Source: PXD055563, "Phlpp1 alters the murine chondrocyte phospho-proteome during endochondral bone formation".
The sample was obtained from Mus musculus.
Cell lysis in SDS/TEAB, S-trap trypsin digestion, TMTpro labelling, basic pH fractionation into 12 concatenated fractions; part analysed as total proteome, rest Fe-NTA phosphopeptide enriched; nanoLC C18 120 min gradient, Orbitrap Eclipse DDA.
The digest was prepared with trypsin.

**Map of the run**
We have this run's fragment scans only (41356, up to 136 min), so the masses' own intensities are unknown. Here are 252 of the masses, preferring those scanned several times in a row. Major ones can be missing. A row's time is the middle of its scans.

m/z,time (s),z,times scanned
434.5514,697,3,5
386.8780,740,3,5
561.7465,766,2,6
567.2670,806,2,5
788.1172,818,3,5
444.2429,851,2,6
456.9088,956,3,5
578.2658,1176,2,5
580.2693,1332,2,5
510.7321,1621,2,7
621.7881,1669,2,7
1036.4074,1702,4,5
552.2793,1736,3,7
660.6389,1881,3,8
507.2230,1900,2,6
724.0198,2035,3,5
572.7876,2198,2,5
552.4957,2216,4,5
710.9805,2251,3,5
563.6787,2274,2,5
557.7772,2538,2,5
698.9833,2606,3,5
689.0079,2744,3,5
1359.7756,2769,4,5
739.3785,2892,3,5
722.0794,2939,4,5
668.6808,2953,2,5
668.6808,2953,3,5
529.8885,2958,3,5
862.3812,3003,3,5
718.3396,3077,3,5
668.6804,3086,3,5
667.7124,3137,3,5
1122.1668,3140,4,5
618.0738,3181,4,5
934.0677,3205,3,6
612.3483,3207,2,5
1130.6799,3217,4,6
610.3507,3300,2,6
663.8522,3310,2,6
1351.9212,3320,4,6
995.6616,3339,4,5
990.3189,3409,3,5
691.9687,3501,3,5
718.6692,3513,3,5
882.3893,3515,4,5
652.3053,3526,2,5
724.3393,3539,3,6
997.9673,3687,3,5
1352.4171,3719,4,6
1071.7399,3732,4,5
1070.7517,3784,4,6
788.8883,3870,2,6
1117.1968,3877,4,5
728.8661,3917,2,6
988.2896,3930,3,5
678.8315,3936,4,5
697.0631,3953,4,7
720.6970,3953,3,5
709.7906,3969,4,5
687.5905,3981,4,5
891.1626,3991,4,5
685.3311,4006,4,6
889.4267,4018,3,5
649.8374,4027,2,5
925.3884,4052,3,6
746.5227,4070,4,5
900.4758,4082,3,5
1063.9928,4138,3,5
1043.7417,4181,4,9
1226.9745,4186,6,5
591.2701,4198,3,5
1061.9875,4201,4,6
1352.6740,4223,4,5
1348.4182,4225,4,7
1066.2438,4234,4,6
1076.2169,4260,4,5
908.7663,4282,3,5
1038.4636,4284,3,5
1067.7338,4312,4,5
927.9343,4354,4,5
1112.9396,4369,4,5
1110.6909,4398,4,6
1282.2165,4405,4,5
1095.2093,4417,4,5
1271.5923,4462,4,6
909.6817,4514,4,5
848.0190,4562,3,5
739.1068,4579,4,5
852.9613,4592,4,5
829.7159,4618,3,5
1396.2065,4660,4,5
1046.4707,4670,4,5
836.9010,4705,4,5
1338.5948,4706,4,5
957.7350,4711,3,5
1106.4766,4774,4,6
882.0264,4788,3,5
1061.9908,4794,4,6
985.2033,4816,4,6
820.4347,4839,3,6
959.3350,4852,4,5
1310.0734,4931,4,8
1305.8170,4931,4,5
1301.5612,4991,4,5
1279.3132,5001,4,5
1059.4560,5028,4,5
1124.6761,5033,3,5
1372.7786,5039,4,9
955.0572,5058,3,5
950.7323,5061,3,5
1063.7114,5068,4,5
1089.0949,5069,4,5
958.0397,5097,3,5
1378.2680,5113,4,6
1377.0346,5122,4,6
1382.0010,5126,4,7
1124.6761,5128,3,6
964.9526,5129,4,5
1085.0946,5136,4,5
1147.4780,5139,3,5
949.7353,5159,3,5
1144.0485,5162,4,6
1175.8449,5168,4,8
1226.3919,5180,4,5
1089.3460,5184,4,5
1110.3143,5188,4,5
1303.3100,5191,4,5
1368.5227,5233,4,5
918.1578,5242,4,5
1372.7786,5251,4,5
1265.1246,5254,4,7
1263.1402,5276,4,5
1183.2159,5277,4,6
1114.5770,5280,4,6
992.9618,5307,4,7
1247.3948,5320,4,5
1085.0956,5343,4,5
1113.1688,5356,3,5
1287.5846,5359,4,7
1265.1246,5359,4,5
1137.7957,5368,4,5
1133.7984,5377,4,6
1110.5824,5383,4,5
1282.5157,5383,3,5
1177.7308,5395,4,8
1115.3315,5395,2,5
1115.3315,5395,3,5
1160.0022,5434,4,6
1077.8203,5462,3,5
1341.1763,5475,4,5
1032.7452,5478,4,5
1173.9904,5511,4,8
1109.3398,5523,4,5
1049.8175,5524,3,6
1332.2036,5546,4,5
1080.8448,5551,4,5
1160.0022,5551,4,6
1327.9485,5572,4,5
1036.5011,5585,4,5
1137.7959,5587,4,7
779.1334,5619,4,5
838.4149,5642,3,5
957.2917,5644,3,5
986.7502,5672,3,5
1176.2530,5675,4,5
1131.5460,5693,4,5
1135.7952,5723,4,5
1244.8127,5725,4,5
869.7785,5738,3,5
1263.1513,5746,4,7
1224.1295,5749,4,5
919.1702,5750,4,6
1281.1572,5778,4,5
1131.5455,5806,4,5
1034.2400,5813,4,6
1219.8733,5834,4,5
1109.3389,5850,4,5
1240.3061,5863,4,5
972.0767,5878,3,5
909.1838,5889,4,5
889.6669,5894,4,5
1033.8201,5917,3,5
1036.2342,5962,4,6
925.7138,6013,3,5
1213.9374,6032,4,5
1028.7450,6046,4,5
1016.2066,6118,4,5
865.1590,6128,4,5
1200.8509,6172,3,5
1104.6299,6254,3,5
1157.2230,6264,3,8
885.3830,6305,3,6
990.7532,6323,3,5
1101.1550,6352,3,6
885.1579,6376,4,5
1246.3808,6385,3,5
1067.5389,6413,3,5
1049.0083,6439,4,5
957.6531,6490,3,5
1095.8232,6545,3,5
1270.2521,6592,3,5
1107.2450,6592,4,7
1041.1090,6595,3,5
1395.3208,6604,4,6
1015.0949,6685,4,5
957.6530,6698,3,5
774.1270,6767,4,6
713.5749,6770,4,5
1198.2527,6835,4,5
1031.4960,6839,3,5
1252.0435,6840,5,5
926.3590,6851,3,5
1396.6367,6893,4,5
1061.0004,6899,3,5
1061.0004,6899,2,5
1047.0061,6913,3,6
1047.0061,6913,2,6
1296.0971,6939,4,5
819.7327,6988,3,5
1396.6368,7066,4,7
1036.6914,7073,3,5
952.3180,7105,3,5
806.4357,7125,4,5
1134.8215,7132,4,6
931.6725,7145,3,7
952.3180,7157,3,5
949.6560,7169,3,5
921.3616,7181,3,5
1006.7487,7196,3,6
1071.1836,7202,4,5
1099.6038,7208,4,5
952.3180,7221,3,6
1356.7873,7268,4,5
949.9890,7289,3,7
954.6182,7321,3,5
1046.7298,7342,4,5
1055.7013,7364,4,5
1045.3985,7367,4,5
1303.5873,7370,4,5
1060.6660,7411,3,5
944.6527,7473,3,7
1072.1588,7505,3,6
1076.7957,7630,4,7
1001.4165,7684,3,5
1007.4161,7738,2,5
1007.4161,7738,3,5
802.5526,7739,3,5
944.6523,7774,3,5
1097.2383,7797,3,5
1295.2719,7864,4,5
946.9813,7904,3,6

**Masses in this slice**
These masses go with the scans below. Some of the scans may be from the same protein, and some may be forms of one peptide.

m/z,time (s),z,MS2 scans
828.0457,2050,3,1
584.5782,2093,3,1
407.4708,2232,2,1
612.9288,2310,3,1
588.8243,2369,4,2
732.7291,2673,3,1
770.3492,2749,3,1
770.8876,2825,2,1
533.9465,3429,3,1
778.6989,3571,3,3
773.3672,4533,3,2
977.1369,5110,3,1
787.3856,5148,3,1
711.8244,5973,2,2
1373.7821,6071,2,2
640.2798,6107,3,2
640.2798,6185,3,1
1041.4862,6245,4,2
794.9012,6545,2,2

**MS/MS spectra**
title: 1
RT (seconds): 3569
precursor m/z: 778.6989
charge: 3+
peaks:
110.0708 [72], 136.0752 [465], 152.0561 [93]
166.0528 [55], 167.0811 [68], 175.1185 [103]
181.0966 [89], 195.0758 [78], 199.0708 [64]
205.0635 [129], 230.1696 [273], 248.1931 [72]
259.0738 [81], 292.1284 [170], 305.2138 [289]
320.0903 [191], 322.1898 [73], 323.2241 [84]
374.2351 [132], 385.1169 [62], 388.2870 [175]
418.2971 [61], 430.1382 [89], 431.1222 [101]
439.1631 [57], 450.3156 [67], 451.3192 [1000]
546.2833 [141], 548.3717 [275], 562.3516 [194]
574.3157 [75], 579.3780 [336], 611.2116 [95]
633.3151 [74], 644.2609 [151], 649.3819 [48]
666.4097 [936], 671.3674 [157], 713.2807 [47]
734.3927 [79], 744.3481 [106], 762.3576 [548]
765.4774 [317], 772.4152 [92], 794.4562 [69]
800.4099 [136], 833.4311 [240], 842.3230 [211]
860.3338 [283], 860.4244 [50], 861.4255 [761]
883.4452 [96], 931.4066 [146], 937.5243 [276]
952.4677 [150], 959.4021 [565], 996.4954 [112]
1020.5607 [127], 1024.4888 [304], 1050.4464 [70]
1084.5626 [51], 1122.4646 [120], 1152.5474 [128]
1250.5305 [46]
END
Peak assignments:
ion	m/z
y1 +K(tmtpro)	451.3192
y2 +Q	579.3780
y3 +S	666.4097
y4 +V	765.4774
y6 +GD	937.5243
y7 +M(ox)	1084.5626
b3 +(tmtpro)-S(ph)GD	644.2609
b5 +SE	860.3338
b6 +V	959.4021
b7 +Y	1122.4646
b8 +Q	1250.5305
y2-NH3	562.3516
y3-NH3	649.3819
y4-H2O++	374.2351
y7-CH4SO	1020.5607
b3-H3PO4	546.2833
b4-H3PO4	633.3151
b4-H2O	713.2807
b5-H3PO4	762.3576
b5-H2O	842.3230
b6-H3PO4	861.4255
b7-H3PO4	1024.4888
b8-H3PO4	1152.5474
a6	931.4066
internal M(ox)G	205.0635
internal YQ	292.1284
internal M(ox)GD	320.0903
internal YQM(ox)	439.1631
immonium Y	136.0752
intact tag	305.2138
Rank 1: (tmtpro)-S(ph)GDSEVYQM(ox)GDVSQK(tmtpro)
Confidence: 0.99
Not ruled out: none in contention

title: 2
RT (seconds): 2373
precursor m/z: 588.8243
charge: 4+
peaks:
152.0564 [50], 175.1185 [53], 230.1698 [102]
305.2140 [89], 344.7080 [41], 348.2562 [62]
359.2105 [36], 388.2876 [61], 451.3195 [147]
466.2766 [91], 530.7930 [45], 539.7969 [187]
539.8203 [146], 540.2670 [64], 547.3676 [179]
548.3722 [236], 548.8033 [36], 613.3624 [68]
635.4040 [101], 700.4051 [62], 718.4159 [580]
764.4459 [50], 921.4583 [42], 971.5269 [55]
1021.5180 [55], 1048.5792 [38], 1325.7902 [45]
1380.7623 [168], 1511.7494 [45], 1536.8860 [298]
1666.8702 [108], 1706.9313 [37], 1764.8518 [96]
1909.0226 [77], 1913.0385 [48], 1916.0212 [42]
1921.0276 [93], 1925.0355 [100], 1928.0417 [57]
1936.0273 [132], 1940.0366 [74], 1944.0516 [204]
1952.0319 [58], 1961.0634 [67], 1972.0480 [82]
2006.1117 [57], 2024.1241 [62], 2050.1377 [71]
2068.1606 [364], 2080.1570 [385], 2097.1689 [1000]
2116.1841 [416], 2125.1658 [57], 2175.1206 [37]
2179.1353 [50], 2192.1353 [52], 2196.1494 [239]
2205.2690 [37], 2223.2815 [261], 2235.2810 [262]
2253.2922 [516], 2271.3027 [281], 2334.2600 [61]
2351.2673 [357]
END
Peak assignments:
ion	m/z
y1 +K(tmtpro)	451.3195
y2 +P	548.3722
y3 +S	635.4040
y4 +E	764.4459
y6 +K(tmtpro)E	1325.7902
y8 +PN	1536.8860
b4-H3PO4	718.4159
b10-H3PO4	1706.9313
intact tag	305.2140
Rank 1: (tmtpro)-RTSS(ph)PNK(tmtpro)EESPK(tmtpro)
Confidence: 0.85
Not ruled out: (tmtpro)-RTS(ph)SPNK(tmtpro)EESPK(tmtpro) [0.10]
The fragments leave the site open.

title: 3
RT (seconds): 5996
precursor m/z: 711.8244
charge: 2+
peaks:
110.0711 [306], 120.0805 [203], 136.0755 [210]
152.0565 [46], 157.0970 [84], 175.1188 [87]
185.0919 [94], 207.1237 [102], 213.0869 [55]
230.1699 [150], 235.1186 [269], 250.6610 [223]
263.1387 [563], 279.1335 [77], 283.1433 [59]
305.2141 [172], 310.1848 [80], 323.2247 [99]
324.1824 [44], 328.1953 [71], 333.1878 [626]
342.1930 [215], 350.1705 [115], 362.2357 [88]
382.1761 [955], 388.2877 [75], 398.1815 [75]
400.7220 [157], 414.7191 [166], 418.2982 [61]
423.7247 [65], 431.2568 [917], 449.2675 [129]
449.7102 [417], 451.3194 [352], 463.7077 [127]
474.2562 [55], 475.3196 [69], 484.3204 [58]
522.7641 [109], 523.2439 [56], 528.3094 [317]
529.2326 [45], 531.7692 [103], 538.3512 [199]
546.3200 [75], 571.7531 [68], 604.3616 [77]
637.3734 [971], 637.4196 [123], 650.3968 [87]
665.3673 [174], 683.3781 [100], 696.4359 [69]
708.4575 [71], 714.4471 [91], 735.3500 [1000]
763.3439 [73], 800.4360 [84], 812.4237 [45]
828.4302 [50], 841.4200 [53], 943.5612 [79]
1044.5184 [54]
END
Peak assignments:
ion	m/z
y2 +PF	263.1387
y3 +S	350.1705
b1 +(tmtpro)-G	362.2357
b2 +S(ph)	529.2326
b4 +PH	763.3439
b4++	382.1761
b5++ +Y	463.7077
b2-H3PO4	431.2568
b3-H3PO4	528.3094
b4-H3PO4	665.3673
b4-H3PO4++	333.1878
b5-H3PO4	828.4302
b5-H3PO4++	414.7191
b7-H3PO4++	531.7692
b7-H2O++	571.7531
a4	735.3500
internal SP-CO	157.0970
internal SP	185.0919
internal PH-CO	207.1237
internal PH	235.1186
internal PHY	398.1815
immonium H	110.0711
immonium F	120.0805
immonium Y	136.0755
intact tag	305.2141
Rank 1: (tmtpro)-GS(ph)PHYFSPF
Confidence: 0.99
Not ruled out: none in contention

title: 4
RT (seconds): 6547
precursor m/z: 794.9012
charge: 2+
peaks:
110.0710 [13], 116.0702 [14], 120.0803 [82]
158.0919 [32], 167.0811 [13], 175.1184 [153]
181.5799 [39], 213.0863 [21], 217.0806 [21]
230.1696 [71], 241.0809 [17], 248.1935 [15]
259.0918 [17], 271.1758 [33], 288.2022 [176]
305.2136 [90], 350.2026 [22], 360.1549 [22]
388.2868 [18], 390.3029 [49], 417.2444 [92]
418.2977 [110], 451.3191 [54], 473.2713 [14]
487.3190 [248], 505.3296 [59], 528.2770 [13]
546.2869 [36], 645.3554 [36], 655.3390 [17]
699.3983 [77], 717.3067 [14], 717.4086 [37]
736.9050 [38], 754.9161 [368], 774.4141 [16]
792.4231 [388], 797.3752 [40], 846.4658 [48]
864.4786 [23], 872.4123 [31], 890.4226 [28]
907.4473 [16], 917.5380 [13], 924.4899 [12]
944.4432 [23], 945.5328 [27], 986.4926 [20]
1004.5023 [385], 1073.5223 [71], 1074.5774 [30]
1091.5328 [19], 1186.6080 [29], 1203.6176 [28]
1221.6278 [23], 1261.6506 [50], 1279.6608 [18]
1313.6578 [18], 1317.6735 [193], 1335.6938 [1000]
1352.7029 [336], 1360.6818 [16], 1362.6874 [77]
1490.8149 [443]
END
Peak assignments:
ion	m/z
y1 +R	175.1184
y2 +L	288.2022
y3 +E	417.2444
y4 +E	546.2869
y5 +V	645.3554
y6 +F	792.4231
y7 +D	907.4473
y8 +P	1004.5023
b1 +(tmtpro)-L	418.2977
b4 +S(ph)PD	797.3752
b5 +F	944.4432
y1-NH3	158.0919
y2-NH3	271.1758
y4-H2O	528.2770
y6-H2O	774.4141
y7-NH3	890.4226
y8-H2O	986.4926
y9-H3PO4	1073.5223
b2-H3PO4	487.3190
b4-H3PO4	699.3983
b5-H3PO4	846.4658
b6-H3PO4	945.5328
b7-H3PO4	1074.5774
b8-H3PO4	1203.6176
a1	390.3029
internal PD	213.0863
internal EE-H2O	241.0809
internal EE	259.0918
internal PDF	360.1549
internal PDFVEE	717.3067
immonium F	120.0803
intact tag	305.2136
Rank 1: (tmtpro)-LS(ph)PDFVEELR
Confidence: 0.99
Not ruled out: none in contention

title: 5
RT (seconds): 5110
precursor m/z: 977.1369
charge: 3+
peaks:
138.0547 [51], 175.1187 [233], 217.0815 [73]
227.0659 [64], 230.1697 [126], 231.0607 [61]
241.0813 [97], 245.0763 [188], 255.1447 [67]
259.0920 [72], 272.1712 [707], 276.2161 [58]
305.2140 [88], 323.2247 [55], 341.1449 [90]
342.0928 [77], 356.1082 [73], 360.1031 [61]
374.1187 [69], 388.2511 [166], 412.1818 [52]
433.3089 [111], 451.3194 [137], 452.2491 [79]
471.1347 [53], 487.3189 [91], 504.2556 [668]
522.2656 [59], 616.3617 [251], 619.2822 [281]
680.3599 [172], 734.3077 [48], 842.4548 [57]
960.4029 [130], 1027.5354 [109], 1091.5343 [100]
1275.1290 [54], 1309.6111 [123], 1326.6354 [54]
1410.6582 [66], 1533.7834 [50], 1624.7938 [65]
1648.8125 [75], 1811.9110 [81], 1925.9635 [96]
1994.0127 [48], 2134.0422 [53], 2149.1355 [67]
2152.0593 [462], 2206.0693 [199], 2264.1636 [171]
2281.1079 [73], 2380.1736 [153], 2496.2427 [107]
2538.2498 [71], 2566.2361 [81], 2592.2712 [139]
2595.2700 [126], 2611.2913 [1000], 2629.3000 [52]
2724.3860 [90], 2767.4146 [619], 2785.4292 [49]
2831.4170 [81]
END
Peak assignments:
ion	m/z
y1 +R	175.1187
y2 +P	272.1712
b1 +(tmtpro)-M(ox)	452.2491
b3 +VE	680.3599
b7	1091.5343
y2-NH3	255.1447
y4-H3PO4	504.2556
y5-H3PO4	619.2822
y6-H3PO4	734.3077
y8-H3PO4	960.4029
y11-H3PO4	1326.6354
y16-H3PO4	1811.9110
y17-H3PO4	1925.9635
y19-H3PO4	2152.0593
y20-H3PO4	2281.1079
y21-H3PO4	2380.1736
b2-CH4SO	487.3189
b3-CH4SO	616.3617
b5-CH4SO	842.4548
b7-CH4SO	1027.5354
b17-CH4SO	2149.1355
b18-CH4SO	2264.1636
internal PEN	341.1449
internal EDD-H2O	342.0928
internal EDD	360.1031
internal PENA	412.1818
intact tag	305.2140
Rank 1: (tmtpro)-M(ox)VEPENAVTITPLRPEDDYS(ph)PR
Confidence: 0.99
Not ruled out: none in contention

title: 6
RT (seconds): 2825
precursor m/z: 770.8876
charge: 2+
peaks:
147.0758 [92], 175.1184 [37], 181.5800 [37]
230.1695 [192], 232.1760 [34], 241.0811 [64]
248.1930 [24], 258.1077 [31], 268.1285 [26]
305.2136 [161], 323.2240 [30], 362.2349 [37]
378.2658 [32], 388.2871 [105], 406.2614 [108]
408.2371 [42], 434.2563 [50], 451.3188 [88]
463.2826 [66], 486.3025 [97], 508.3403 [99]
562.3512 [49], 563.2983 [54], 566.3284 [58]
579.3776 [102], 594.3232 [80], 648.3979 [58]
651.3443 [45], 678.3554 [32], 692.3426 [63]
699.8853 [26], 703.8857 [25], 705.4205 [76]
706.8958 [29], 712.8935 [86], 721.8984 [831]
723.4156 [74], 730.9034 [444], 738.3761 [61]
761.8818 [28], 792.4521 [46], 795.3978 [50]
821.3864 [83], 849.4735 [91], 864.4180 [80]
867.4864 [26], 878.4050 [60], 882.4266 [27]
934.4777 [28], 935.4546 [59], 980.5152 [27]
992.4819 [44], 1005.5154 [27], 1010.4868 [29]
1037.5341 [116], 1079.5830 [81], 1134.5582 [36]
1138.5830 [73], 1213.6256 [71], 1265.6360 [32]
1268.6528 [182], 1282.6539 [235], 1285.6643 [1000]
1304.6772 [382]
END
Peak assignments:
ion	m/z
y1 +K(tmtpro)	451.3188
y2 +G	508.3403
y3 +A	579.3776
b1 +(tmtpro)-T	406.2614
b2 +G	463.2826
b3 +M	594.3232
b4 +G	651.3443
b5 +S	738.3761
b6 +G	795.3978
y3-NH3	562.3512
y4-H3PO4	648.3979
y5-H3PO4	705.4205
y6-H3PO4	792.4521
y7-H3PO4	849.4735
y8-H3PO4	980.5152
y9-H3PO4	1037.5341
b7-H3PO4	864.4180
b8-H3PO4	935.4546
b9-H3PO4	992.4819
a1	378.2658
a3	566.3284
prec-H3PO4++	721.8984
prec-H2O++	761.8818
intact tag	305.2136
Rank 1: (tmtpro)-TGMGSGS(ph)AGK(tmtpro)
Confidence: 0.99
Not ruled out: none in contention

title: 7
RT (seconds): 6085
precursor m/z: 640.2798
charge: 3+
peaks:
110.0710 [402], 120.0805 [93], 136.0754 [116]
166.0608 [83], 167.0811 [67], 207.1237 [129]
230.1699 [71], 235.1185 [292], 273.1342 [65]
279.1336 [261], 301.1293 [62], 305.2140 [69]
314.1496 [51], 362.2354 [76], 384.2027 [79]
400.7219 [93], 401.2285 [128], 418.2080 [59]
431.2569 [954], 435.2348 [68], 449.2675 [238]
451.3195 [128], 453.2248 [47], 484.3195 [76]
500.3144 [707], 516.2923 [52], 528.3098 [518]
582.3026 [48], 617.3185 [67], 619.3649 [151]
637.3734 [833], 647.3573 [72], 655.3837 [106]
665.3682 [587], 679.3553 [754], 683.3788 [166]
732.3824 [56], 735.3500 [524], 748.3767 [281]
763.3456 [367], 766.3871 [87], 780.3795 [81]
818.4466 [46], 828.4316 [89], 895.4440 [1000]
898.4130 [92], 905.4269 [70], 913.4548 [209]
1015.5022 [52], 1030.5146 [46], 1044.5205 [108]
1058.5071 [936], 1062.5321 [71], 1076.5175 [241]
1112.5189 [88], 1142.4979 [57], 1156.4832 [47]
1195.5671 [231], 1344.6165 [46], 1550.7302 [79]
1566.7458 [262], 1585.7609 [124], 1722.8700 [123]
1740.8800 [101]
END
Peak assignments:
ion	m/z
y2 +PY	279.1336
y3 +R	435.2348
y4 +F	582.3026
y5 +P	679.3553
y8 +YFS(ph)	1156.4832
b1 +(tmtpro)-G	362.2354
b4 +S(ph)PH	763.3456
y3-NH3	418.2080
y6-H3PO4	748.3767
y7-H3PO4	895.4440
y8-H3PO4	1058.5071
y9-H3PO4	1195.5671
b2-H3PO4	431.2569
b3-H3PO4	528.3098
b4-H3PO4	665.3682
b5-H3PO4	828.4316
b7-H3PO4	1142.4979
a4	735.3500
internal PH-CO	207.1237
internal PH	235.1185
internal HY-CO	273.1342
internal HY	301.1293
internal PFR	401.2285
immonium H	110.0710
immonium F	120.0805
immonium Y	136.0754
intact tag	305.2140
Rank 1: (tmtpro)-GS(ph)PHYFS(ph)PFRPY
Confidence: 0.99
Not ruled out: none in contention

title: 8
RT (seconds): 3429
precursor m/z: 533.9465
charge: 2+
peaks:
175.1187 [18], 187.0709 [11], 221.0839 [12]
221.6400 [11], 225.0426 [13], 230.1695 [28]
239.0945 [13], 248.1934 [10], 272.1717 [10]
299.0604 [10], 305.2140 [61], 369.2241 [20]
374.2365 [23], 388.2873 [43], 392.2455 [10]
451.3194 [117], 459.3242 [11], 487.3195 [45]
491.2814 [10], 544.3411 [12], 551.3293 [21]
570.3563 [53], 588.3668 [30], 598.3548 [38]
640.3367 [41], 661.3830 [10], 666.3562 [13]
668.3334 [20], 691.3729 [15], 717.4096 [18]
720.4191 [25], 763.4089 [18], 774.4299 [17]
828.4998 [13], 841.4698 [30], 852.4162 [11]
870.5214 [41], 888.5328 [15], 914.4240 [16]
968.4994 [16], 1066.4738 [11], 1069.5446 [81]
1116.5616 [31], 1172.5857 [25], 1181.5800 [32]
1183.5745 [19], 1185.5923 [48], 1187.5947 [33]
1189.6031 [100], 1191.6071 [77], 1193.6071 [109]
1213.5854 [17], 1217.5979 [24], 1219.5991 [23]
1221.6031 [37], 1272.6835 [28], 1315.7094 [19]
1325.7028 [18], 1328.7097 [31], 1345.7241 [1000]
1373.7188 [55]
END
Peak assignments: none made
Rank 1: no peptide assigned

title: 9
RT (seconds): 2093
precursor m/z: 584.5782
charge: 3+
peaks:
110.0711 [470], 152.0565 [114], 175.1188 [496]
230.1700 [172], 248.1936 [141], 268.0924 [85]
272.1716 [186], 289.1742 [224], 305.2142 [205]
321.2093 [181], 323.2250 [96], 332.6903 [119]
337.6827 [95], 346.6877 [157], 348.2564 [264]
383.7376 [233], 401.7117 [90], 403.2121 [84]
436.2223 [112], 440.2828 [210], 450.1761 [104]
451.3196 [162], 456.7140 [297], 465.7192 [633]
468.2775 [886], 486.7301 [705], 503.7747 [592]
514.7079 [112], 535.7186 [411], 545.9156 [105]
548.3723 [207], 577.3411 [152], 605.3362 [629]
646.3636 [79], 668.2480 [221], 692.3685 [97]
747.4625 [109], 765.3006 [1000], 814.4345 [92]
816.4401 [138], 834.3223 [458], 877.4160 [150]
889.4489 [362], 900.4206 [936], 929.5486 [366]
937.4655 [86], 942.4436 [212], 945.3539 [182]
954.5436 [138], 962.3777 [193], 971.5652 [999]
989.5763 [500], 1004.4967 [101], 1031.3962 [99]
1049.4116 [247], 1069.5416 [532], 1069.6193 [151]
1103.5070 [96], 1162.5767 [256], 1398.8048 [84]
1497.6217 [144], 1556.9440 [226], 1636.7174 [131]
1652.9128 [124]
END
Peak assignments:
ion	m/z
y1 +R	175.1188
y3 +C(cam)D	450.1761
y5 +SM	668.2480
y6 +P	765.3006
b1 +(tmtpro)-Y	468.2775
b2 +H	605.3362
b3 +S	692.3685
b3++	346.6877
y7-H3PO4	834.3223
y8-H3PO4	962.3777
y9-H3PO4	1049.4116
b3-H2O++	337.6827
b4-H2O++	401.7117
b5-H3PO4	889.4489
a1	440.2828
a2	577.3411
immonium H	110.0711
intact tag	305.2142
Rank 1: (tmtpro)-YHSQS(ph)PSMC(cam)DR
Confidence: 0.99
Not ruled out: none in contention

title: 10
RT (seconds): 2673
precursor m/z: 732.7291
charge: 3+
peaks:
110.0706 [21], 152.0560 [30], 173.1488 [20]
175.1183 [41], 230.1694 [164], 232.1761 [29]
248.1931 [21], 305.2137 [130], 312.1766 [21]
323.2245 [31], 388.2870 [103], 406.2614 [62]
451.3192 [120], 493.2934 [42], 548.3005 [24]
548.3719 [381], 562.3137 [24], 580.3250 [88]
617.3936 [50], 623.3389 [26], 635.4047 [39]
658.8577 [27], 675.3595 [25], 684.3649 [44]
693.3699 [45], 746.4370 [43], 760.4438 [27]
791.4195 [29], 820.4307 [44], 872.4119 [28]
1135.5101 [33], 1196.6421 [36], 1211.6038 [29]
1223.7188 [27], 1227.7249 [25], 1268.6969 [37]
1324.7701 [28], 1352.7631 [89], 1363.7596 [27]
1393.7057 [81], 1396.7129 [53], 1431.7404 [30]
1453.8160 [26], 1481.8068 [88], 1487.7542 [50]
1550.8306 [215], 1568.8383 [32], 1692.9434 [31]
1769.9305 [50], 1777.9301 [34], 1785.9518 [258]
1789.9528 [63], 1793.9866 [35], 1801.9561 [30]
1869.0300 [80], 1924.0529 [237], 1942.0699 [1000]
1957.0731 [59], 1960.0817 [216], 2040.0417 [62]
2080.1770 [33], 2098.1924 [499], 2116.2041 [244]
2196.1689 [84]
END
Peak assignments:
ion	m/z
y1 +K(tmtpro)	451.3192
y2 +P	548.3719
b1 +(tmtpro)-T	406.2614
b2 +S	493.2934
b3 +S	580.3250
b5 +PN	791.4195
b6 +K(tmtpro)	1223.7188
b7 +E	1352.7631
b8 +E	1481.8068
y3-H3PO4	617.3936
y4-H3PO4	746.4370
y10-H3PO4	1692.9434
b3-H2O	562.3137
b9-H3PO4	1550.8306
a7	1324.7701
a8	1453.8160
prec	2196.1689
intact tag	305.2137
Rank 1: (tmtpro)-TSSPNK(tmtpro)EES(ph)PK(tmtpro)
Confidence: 0.99
Not ruled out: none in contention

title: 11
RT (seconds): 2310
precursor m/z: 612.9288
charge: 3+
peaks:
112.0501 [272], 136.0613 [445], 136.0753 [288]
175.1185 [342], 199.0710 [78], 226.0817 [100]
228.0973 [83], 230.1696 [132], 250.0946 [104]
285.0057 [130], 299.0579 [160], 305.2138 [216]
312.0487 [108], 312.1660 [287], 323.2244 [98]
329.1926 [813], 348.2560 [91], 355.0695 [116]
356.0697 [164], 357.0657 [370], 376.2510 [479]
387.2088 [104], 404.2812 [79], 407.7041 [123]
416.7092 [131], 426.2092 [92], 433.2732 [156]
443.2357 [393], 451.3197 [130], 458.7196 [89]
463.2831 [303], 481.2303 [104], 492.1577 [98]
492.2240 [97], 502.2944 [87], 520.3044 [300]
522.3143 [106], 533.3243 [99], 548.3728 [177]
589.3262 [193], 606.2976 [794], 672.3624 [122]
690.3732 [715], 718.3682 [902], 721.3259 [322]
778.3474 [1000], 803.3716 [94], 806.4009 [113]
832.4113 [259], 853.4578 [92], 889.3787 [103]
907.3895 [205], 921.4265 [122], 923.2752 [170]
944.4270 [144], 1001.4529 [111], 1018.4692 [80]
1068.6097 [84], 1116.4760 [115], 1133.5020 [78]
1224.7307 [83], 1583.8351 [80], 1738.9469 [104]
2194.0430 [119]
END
Peak assignments:
ion	m/z
y1 +R	175.1185
y3 +PG	329.1926
y4 +N	443.2357
y5 +Y	606.2976
y6 +D	721.3259
y7 +G	778.3474
y8 +E	907.3895
b1 +(tmtpro)-A	376.2510
b2 +S	463.2831
b3 +G	520.3044
y3-NH3	312.1660
y4-NH3	426.2092
y8-H2O	889.3787
b3-H2O	502.2944
b4-H3PO4	589.3262
b5-H3PO4	718.3682
b6-H3PO4	832.4113
b8-H3PO4	1018.4692
b9-H3PO4	1133.5020
a1	348.2560
immonium Y	136.0753
intact tag	305.2138
Rank 1: (tmtpro)-ASGS(ph)ENEGDYNPGR
Confidence: 0.99
Not ruled out: none in contention

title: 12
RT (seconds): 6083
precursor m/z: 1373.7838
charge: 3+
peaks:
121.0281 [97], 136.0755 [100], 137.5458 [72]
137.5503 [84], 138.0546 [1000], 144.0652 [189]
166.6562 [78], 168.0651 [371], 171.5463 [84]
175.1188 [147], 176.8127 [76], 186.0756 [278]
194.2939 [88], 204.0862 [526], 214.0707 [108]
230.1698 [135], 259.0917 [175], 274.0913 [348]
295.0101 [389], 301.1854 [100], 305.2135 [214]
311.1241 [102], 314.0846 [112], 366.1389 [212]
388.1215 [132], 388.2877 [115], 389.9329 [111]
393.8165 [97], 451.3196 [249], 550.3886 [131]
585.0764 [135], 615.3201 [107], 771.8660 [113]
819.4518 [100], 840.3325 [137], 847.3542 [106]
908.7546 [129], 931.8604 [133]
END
Peak assignments: none made
Rank 1: unknown

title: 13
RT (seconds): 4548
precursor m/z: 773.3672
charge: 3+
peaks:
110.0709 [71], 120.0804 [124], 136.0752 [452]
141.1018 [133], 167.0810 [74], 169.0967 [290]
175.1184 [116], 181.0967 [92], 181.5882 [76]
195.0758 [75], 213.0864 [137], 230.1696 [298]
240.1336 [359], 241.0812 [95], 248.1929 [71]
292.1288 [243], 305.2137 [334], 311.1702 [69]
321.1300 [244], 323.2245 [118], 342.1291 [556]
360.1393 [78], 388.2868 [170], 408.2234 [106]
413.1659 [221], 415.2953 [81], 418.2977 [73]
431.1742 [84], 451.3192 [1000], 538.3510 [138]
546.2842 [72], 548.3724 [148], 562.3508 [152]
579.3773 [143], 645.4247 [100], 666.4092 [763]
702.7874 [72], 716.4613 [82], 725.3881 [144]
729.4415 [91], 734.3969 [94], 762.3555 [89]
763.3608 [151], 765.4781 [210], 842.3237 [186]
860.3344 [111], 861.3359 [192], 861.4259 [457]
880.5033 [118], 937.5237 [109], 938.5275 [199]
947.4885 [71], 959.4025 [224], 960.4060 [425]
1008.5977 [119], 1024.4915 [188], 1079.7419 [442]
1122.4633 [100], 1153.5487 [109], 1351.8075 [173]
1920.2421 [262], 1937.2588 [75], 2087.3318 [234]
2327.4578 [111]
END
Against scan 1, the neutral mass is about 16.00 Da lighter. The peaks in common include that scan's b5, b6, b7, y1, y2, y3, y4 and y6.
Peak assignments:
ion	m/z
y1 +K(tmtpro)	451.3192
y2 +Q	579.3773
y3 +S	666.4092
y4 +V	765.4781
y5 +D	880.5033
y6 +G	937.5237
b5	860.3344
b6 +V	959.4025
b7 +Y	1122.4633
y2-NH3	562.3508
b3-H3PO4	546.2842
b5-H3PO4	762.3555
b5-H2O	842.3237
b6-H3PO4	861.4259
b7-H3PO4	1024.4915
internal DSEV	431.1742
immonium Y	136.0752
intact tag	305.2137
Rank 1: (tmtpro)-S(ph)GDSEVYQMGDVSQK(tmtpro)
Confidence: 0.90
Not ruled out: (tmtpro)-SGDS(ph)EVYQMGDVSQK(tmtpro) [0.05]
The fragments leave the site open.

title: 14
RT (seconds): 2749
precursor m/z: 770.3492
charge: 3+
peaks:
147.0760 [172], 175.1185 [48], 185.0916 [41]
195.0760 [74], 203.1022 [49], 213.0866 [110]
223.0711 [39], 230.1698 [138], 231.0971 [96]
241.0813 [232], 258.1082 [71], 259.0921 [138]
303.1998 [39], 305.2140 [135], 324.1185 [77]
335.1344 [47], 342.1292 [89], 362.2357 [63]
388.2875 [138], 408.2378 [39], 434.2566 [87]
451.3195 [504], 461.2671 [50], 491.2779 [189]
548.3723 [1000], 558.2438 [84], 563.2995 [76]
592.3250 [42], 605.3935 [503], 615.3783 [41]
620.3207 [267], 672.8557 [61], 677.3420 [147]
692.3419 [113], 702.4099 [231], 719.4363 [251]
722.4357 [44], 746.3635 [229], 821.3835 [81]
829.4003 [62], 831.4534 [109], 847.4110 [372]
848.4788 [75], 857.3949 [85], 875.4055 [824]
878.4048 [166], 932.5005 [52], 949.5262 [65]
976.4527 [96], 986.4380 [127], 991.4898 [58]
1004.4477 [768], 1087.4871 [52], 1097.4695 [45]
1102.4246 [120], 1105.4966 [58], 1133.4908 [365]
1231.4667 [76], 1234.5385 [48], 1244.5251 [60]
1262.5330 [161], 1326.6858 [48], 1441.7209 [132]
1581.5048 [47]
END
Peak assignments:
ion	m/z
y1 +K(tmtpro)	451.3195
y2 +P	548.3723
y3 +G	605.3935
y3++	303.1998
y4 +N	719.4363
y5 +E	848.4788
y6 +T	949.5262
b1 +(tmtpro)-G	362.2357
b2 +E	491.2779
b3 +E	620.3207
b4 +G	677.3420
b7 +S(ph)EE	1102.4246
b8 +E	1231.4667
y4-NH3	702.4099
y5-NH3	831.4534
y6-NH3	932.5005
b5-H3PO4	746.3635
b6-H3PO4	875.4055
b7-H3PO4	1004.4477
b8-H3PO4	1133.4908
b9-H3PO4	1262.5330
a3	592.3250
internal ET-CO	203.1022
internal ET-H2O	213.0866
internal ET	231.0971
internal EE-H2O	241.0813
internal EE	259.0921
intact tag	305.2140
Rank 1: (tmtpro)-GEEGS(ph)EEEETENGPK(tmtpro)
Confidence: 0.99
Not ruled out: none in contention

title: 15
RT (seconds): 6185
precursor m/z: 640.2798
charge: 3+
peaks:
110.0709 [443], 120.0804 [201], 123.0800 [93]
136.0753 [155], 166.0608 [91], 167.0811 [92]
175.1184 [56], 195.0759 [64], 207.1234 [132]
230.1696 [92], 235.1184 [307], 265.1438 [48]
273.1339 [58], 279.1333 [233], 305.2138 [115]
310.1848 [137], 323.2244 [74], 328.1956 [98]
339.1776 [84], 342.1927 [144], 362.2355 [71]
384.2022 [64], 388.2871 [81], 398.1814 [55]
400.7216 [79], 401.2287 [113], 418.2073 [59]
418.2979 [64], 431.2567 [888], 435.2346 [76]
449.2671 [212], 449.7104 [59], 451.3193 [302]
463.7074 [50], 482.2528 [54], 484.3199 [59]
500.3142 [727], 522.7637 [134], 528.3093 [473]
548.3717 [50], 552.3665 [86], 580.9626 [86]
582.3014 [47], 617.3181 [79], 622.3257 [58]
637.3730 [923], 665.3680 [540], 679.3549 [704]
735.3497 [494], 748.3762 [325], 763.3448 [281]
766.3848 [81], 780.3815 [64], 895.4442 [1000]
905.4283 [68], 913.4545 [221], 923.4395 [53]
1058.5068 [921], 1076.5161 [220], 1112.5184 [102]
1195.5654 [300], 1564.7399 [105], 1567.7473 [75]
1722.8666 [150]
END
Same precursor as scan 7, but 2 min later. Recurring here: that scan's b1, b4, y2, y3, y4 and y5.
Peak assignments:
ion	m/z
y2 +PY	279.1333
y3 +R	435.2346
y4 +F	582.3014
y5 +P	679.3549
b1 +(tmtpro)-G	362.2355
b4 +S(ph)PH	763.3448
b5++ +Y	463.7074
y3-NH3	418.2073
y6-H3PO4	748.3762
y7-H3PO4	895.4442
y8-H3PO4	1058.5068
y9-H3PO4	1195.5654
b2-H3PO4	431.2567
b3-H3PO4	528.3093
b4-H3PO4	665.3680
a4	735.3497
internal PH-CO	207.1234
internal PH	235.1184
internal PHY	398.1814
internal PFR	401.2287
immonium H	110.0709
immonium F	120.0804
immonium Y	136.0753
intact tag	305.2138
Rank 1: (tmtpro)-GS(ph)PHYFS(ph)PFRPY
Confidence: 0.99
Not ruled out: none in contention

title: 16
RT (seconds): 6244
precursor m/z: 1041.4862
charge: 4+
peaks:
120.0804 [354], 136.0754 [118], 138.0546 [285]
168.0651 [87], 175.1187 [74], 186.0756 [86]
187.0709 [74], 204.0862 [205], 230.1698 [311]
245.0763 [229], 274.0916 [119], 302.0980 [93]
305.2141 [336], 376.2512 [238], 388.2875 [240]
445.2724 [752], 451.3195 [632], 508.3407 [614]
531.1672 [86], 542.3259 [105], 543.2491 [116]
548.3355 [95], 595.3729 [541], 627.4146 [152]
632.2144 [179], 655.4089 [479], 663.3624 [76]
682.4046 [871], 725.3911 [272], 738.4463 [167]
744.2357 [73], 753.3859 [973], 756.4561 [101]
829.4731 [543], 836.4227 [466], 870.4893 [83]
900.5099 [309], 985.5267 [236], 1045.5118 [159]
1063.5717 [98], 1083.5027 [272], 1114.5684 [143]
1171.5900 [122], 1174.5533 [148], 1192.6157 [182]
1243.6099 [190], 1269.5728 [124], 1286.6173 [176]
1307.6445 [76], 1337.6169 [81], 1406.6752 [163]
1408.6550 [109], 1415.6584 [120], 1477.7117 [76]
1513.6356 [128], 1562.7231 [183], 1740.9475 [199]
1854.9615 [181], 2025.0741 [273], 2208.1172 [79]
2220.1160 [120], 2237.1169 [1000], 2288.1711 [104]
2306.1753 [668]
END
Peak assignments:
ion	m/z
y1 +K(tmtpro)	451.3195
y2 +G	508.3407
y3 +S	595.3729
y4 +S	682.4046
y5 +F	829.4731
y6 +A	900.5099
y7 +Y	1063.5717
y8 +E	1192.6157
y9 +D	1307.6445
y11 +DK(tmtpro)	1854.9615
y13 +GL	2025.0741
b1 +(tmtpro)-A	376.2512
b2 +S(ph)	543.2491
b4 +PI	753.3859
b7 +TND	1083.5027
b9 +GE	1269.5728
b11 +DE	1513.6356
y16-H3PO4	2306.1753
y17-NH3++	1243.6099
b2-H3PO4	445.2724
b3-H3PO4	542.3259
b4-H3PO4	655.4089
b5-H3PO4	756.4561
b5-H2O	836.4227
b7-H3PO4	985.5267
b9-H3PO4	1171.5900
b10-H3PO4	1286.6173
b11-H3PO4	1415.6584
b12-H3PO4	1562.7231
a4	725.3911
internal GE	187.0709
internal ED	245.0763
internal DGE	302.0980
internal DK(tmtpro)	548.3355
internal DK(tmtpro)D	663.3624
immonium F	120.0804
immonium Y	136.0754
intact tag	305.2141
Rank 1: (tmtpro)-AS(ph)PITNDGEDEFVPS(ph)DGLDK(tmtpro)DEYAFSSGK(tmtpro)
Confidence: 0.99
Not ruled out: none in contention

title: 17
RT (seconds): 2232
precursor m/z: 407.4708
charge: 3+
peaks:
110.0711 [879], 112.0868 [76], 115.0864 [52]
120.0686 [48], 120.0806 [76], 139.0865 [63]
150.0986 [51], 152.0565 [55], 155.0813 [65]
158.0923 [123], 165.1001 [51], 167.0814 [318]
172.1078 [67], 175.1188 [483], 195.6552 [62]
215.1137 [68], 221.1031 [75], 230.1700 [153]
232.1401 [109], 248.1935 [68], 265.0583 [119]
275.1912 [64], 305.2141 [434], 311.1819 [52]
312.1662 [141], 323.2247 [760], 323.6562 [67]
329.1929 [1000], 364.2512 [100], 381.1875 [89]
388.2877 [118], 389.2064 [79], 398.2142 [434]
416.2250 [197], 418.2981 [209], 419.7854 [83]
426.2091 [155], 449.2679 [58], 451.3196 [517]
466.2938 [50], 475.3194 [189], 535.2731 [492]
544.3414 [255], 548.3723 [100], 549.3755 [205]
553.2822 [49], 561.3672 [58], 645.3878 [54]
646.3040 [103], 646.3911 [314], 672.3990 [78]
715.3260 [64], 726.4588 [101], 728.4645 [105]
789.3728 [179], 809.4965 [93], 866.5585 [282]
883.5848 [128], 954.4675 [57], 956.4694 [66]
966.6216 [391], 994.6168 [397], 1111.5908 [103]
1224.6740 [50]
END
Peak assignments: none made
Rank 1: unidentified

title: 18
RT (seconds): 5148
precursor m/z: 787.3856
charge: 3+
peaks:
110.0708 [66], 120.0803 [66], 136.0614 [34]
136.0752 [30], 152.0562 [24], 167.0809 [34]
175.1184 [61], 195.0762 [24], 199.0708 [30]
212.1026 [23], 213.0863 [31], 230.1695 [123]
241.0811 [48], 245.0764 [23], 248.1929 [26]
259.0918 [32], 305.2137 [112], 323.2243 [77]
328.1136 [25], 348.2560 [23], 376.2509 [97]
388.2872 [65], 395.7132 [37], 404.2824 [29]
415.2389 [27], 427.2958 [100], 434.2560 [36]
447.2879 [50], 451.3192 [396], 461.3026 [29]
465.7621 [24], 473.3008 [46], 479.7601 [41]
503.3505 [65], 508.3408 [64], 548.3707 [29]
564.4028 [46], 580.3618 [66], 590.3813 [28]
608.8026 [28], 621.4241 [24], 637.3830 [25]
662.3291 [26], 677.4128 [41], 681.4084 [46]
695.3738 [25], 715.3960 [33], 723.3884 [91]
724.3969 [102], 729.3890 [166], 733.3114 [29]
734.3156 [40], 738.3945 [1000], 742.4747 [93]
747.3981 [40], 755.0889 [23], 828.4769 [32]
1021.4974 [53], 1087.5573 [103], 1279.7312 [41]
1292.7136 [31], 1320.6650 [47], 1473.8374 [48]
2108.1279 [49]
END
Peak assignments:
ion	m/z
y1 +K(tmtpro)	451.3192
y2 +E	580.3618
y3 +T	681.4084
y4 +F	828.4769
b1 +(tmtpro)-V	404.2824
b2 +V	503.3505
b3 +S	590.3813
b4 +S	677.4128
immonium F	120.0803
intact tag	305.2137
Rank 1: (tmtpro)-VVSSTS(ph)EEEEAFTEK(tmtpro)
Confidence: 0.55
Not ruled out: (tmtpro)-VVSST(ph)SEEEEAFTEK(tmtpro) [0.40]
The fragments leave the site open.

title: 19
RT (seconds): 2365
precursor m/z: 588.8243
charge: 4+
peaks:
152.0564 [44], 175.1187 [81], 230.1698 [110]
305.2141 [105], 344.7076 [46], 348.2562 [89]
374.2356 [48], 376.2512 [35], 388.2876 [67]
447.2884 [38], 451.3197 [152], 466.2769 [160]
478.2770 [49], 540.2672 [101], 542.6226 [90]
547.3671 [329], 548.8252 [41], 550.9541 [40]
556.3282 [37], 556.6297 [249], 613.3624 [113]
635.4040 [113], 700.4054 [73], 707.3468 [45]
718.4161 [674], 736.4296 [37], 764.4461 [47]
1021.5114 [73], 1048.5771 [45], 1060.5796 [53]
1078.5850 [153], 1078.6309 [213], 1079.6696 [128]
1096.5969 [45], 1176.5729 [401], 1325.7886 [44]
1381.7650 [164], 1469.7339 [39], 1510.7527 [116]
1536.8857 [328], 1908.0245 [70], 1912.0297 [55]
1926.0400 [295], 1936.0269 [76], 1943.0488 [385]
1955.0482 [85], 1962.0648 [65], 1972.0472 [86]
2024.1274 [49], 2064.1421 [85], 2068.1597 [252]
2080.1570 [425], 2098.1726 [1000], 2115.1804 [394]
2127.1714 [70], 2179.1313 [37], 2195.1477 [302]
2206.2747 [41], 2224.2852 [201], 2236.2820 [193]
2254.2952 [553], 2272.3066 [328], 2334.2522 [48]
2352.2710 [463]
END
Same precursor as scan 2 and at about the same time. Shared peaks include that scan's y1, y3, y4, y6 and y8.
Peak assignments:
ion	m/z
y1 +K(tmtpro)	451.3197
y3 +SP	635.4040
y4 +E	764.4461
y6 +K(tmtpro)E	1325.7886
y8 +PN	1536.8857
b4-H3PO4	718.4161
prec	2352.2710
intact tag	305.2141
Rank 1: (tmtpro)-RTSS(ph)PNK(tmtpro)EESPK(tmtpro)
Confidence: 0.75
Not ruled out: (tmtpro)-RTS(ph)SPNK(tmtpro)EESPK(tmtpro) [0.10]
The fragments leave the site open.

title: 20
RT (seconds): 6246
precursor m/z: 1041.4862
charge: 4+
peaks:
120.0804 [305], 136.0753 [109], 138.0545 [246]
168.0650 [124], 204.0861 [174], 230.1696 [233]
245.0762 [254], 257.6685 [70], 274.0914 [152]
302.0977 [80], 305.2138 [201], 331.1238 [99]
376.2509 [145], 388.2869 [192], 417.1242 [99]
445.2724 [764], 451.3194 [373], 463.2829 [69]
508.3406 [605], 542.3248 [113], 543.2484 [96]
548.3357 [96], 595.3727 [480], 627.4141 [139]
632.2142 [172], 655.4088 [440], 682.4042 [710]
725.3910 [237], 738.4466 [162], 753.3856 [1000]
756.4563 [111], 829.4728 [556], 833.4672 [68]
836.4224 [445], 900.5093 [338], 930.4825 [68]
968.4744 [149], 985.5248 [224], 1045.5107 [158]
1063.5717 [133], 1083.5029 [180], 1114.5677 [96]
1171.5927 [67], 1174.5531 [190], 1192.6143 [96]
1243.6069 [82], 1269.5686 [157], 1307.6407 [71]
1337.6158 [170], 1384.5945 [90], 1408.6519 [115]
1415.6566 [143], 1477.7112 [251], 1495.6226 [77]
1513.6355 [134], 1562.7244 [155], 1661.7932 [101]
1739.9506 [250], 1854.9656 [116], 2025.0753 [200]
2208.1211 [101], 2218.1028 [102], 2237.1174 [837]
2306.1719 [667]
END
The same precursor as scan 16 and at about the same time. Shared peaks include scan 16's y4, y5, y6, y7, y8, y9, y11 and y13.
Peak assignments:
ion	m/z
y1 +K(tmtpro)	451.3194
y2 +G	508.3406
y3 +S	595.3727
y4 +S	682.4042
y5 +F	829.4728
y6 +A	900.5093
y7 +Y	1063.5717
y8 +E	1192.6143
y9 +D	1307.6407
y10 +K(tmtpro)	1739.9506
y11 +D	1854.9656
y13 +GL	2025.0753
b1 +(tmtpro)-A	376.2509
b2 +S(ph)	543.2484
b4 +PI	753.3856
b6 +TN	968.4744
b7 +D	1083.5029
b9 +GE	1269.5686
b10 +D	1384.5945
b11 +E	1513.6355
y16-H3PO4	2306.1719
y17-NH3++	1243.6069
b2-H3PO4	445.2724
b3-H3PO4	542.3248
b4-H3PO4	655.4088
b5-H3PO4	756.4563
b5-H2O	836.4224
b7-H3PO4	985.5248
b9-H3PO4	1171.5927
b11-H3PO4	1415.6566
b11-H2O	1495.6226
b12-H3PO4	1562.7244
b13-H3PO4	1661.7932
a4	725.3910
internal ED	245.0762
internal DGE	302.0977
internal TND	331.1238
internal DGED	417.1242
internal DK(tmtpro)	548.3357
immonium F	120.0804
immonium Y	136.0753
intact tag	305.2138
Rank 1: (tmtpro)-AS(ph)PITNDGEDEFVPS(ph)DGLDK(tmtpro)DEYAFSSGK(tmtpro)
Confidence: 0.99
Not ruled out: none in contention

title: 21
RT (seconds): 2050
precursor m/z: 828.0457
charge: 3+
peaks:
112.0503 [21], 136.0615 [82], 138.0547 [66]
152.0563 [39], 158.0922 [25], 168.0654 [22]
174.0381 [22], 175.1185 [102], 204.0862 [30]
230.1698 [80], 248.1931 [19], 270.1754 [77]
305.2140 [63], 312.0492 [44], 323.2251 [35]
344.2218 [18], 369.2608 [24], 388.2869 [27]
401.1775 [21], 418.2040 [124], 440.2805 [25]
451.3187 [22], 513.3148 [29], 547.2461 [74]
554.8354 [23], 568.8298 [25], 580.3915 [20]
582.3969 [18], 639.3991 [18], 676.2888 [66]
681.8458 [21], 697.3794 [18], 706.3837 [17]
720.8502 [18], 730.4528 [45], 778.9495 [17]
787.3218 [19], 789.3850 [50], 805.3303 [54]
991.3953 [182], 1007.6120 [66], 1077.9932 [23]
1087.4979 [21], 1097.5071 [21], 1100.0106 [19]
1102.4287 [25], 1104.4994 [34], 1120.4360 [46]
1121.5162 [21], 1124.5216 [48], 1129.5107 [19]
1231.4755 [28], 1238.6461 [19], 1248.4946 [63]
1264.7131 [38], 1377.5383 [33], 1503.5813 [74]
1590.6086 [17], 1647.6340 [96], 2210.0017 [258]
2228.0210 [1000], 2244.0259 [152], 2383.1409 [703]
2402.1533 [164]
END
Peak assignments:
ion	m/z
y1 +R	175.1185
y4 +GGE	418.2040
y5 +E	547.2461
y6 +E	676.2888
y7 +E	805.3303
y9 +GE	991.3953
y10 +E	1120.4360
y11 +Q	1248.4946
y12 +E	1377.5383
b1++ +(tmtpro)-K(tmtpro)	369.2608
b7++	681.8458
y1-NH3	158.0922
y4-NH3	401.1775
y7-H2O	787.3218
y10-H2O	1102.4287
y11-NH3	1231.4755
y14-H3PO4	1503.5813
y15-H3PO4	1590.6086
y16-H3PO4	1647.6340
b5-H3PO4	1007.6120
b6-H3PO4++	568.8298
b7-H3PO4	1264.7131
b8-H3PO4++	697.3794
intact tag	305.2140
Rank 1: (tmtpro)-K(tmtpro)GSGS(ph)EQEGEEEEGGER
Confidence: 0.90
Not ruled out: (tmtpro)-K(tmtpro)GS(ph)GSEQEGEEEEGGER [0.10]
The fragments leave the site open.

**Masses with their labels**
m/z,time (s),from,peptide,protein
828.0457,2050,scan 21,(tmtpro)-K(tmtpro)GSGS(ph)EQEGEEEEGGER (site uncertain),Ctr9
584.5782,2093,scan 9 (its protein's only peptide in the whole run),(tmtpro)-YHSQS(ph)PSMC(cam)DR,Foxf1 (rests on one peptide)
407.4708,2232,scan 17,unassigned,-
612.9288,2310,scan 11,(tmtpro)-ASGS(ph)ENEGDYNPGR,Top2b
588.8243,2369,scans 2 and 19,(tmtpro)-RTSS(ph)PNK(tmtpro)EESPK(tmtpro) (site uncertain),Papola
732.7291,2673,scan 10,(tmtpro)-TSSPNK(tmtpro)EES(ph)PK(tmtpro),Papola
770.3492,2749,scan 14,(tmtpro)-GEEGS(ph)EEEETENGPK(tmtpro),Ctr9
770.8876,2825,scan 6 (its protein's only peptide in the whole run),(tmtpro)-TGMGSGS(ph)AGK(tmtpro),C2cd5 (rests on one peptide)
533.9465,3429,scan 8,unassigned,-
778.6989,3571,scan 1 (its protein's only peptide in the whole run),(tmtpro)-S(ph)GDSEVYQM(ox)GDVSQK(tmtpro),Ssbp1 (rests on one peptide)
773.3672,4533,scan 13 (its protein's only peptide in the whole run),(tmtpro)-S(ph)GDSEVYQMGDVSQK(tmtpro) (site uncertain),Ssbp1 (rests on one peptide)
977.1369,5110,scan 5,(tmtpro)-M(ox)VEPENAVTITPLRPEDDYS(ph)PR,Scrib (or a close relative)
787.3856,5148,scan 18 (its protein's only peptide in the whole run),(tmtpro)-VVSSTS(ph)EEEEAFTEK(tmtpro) (site uncertain),Oxr1 (rests on one peptide)
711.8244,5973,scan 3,(tmtpro)-GS(ph)PHYFSPF,Srsf9
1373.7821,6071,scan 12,unassigned,-
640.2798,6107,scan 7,(tmtpro)-GS(ph)PHYFS(ph)PFRPY,Srsf9
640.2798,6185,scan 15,(tmtpro)-GS(ph)PHYFS(ph)PFRPY,Srsf9
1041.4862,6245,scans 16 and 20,(tmtpro)-AS(ph)PITNDGEDEFVPS(ph)DGLDK(tmtpro)DEYAFSSGK(tmtpro),Top2b
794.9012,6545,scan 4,(tmtpro)-LS(ph)PDFVEELR,Scrib (or a close relative)

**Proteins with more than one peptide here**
- Scans 2, 10 and 19: 2 peptides of Poly(A) polymerase alpha (Papola, Q61183). These scans cover residues 645-656 of its 739 residues.
- Scans 3, 7 and 15: 2 peptides of Serine/arginine-rich splicing factor 9 (Srsf9, Q9D0B0). These scans cover residues 211-222 of its 222 residues.
- Scans 4 and 5: 2 peptides of Isoform 1 of Protein scribble homolog (Scrib, Q80U72-1). These scans cover residues 802-823 and 1547-1556 of its 1612 residues. Each could also come from a close relative.
- Scans 11, 16 and 20: 2 peptides of DNA topoisomerase 2-beta (Top2b, Q64511). These scans cover residues 1386-1414 and 1536-1549 of its 1612 residues.
- Scans 14 and 21: 2 peptides of RNA polymerase-associated protein CTR9 homolog (Ctr9, Q62018). These scans cover residues 939-955 and 966-980 of its 1173 residues.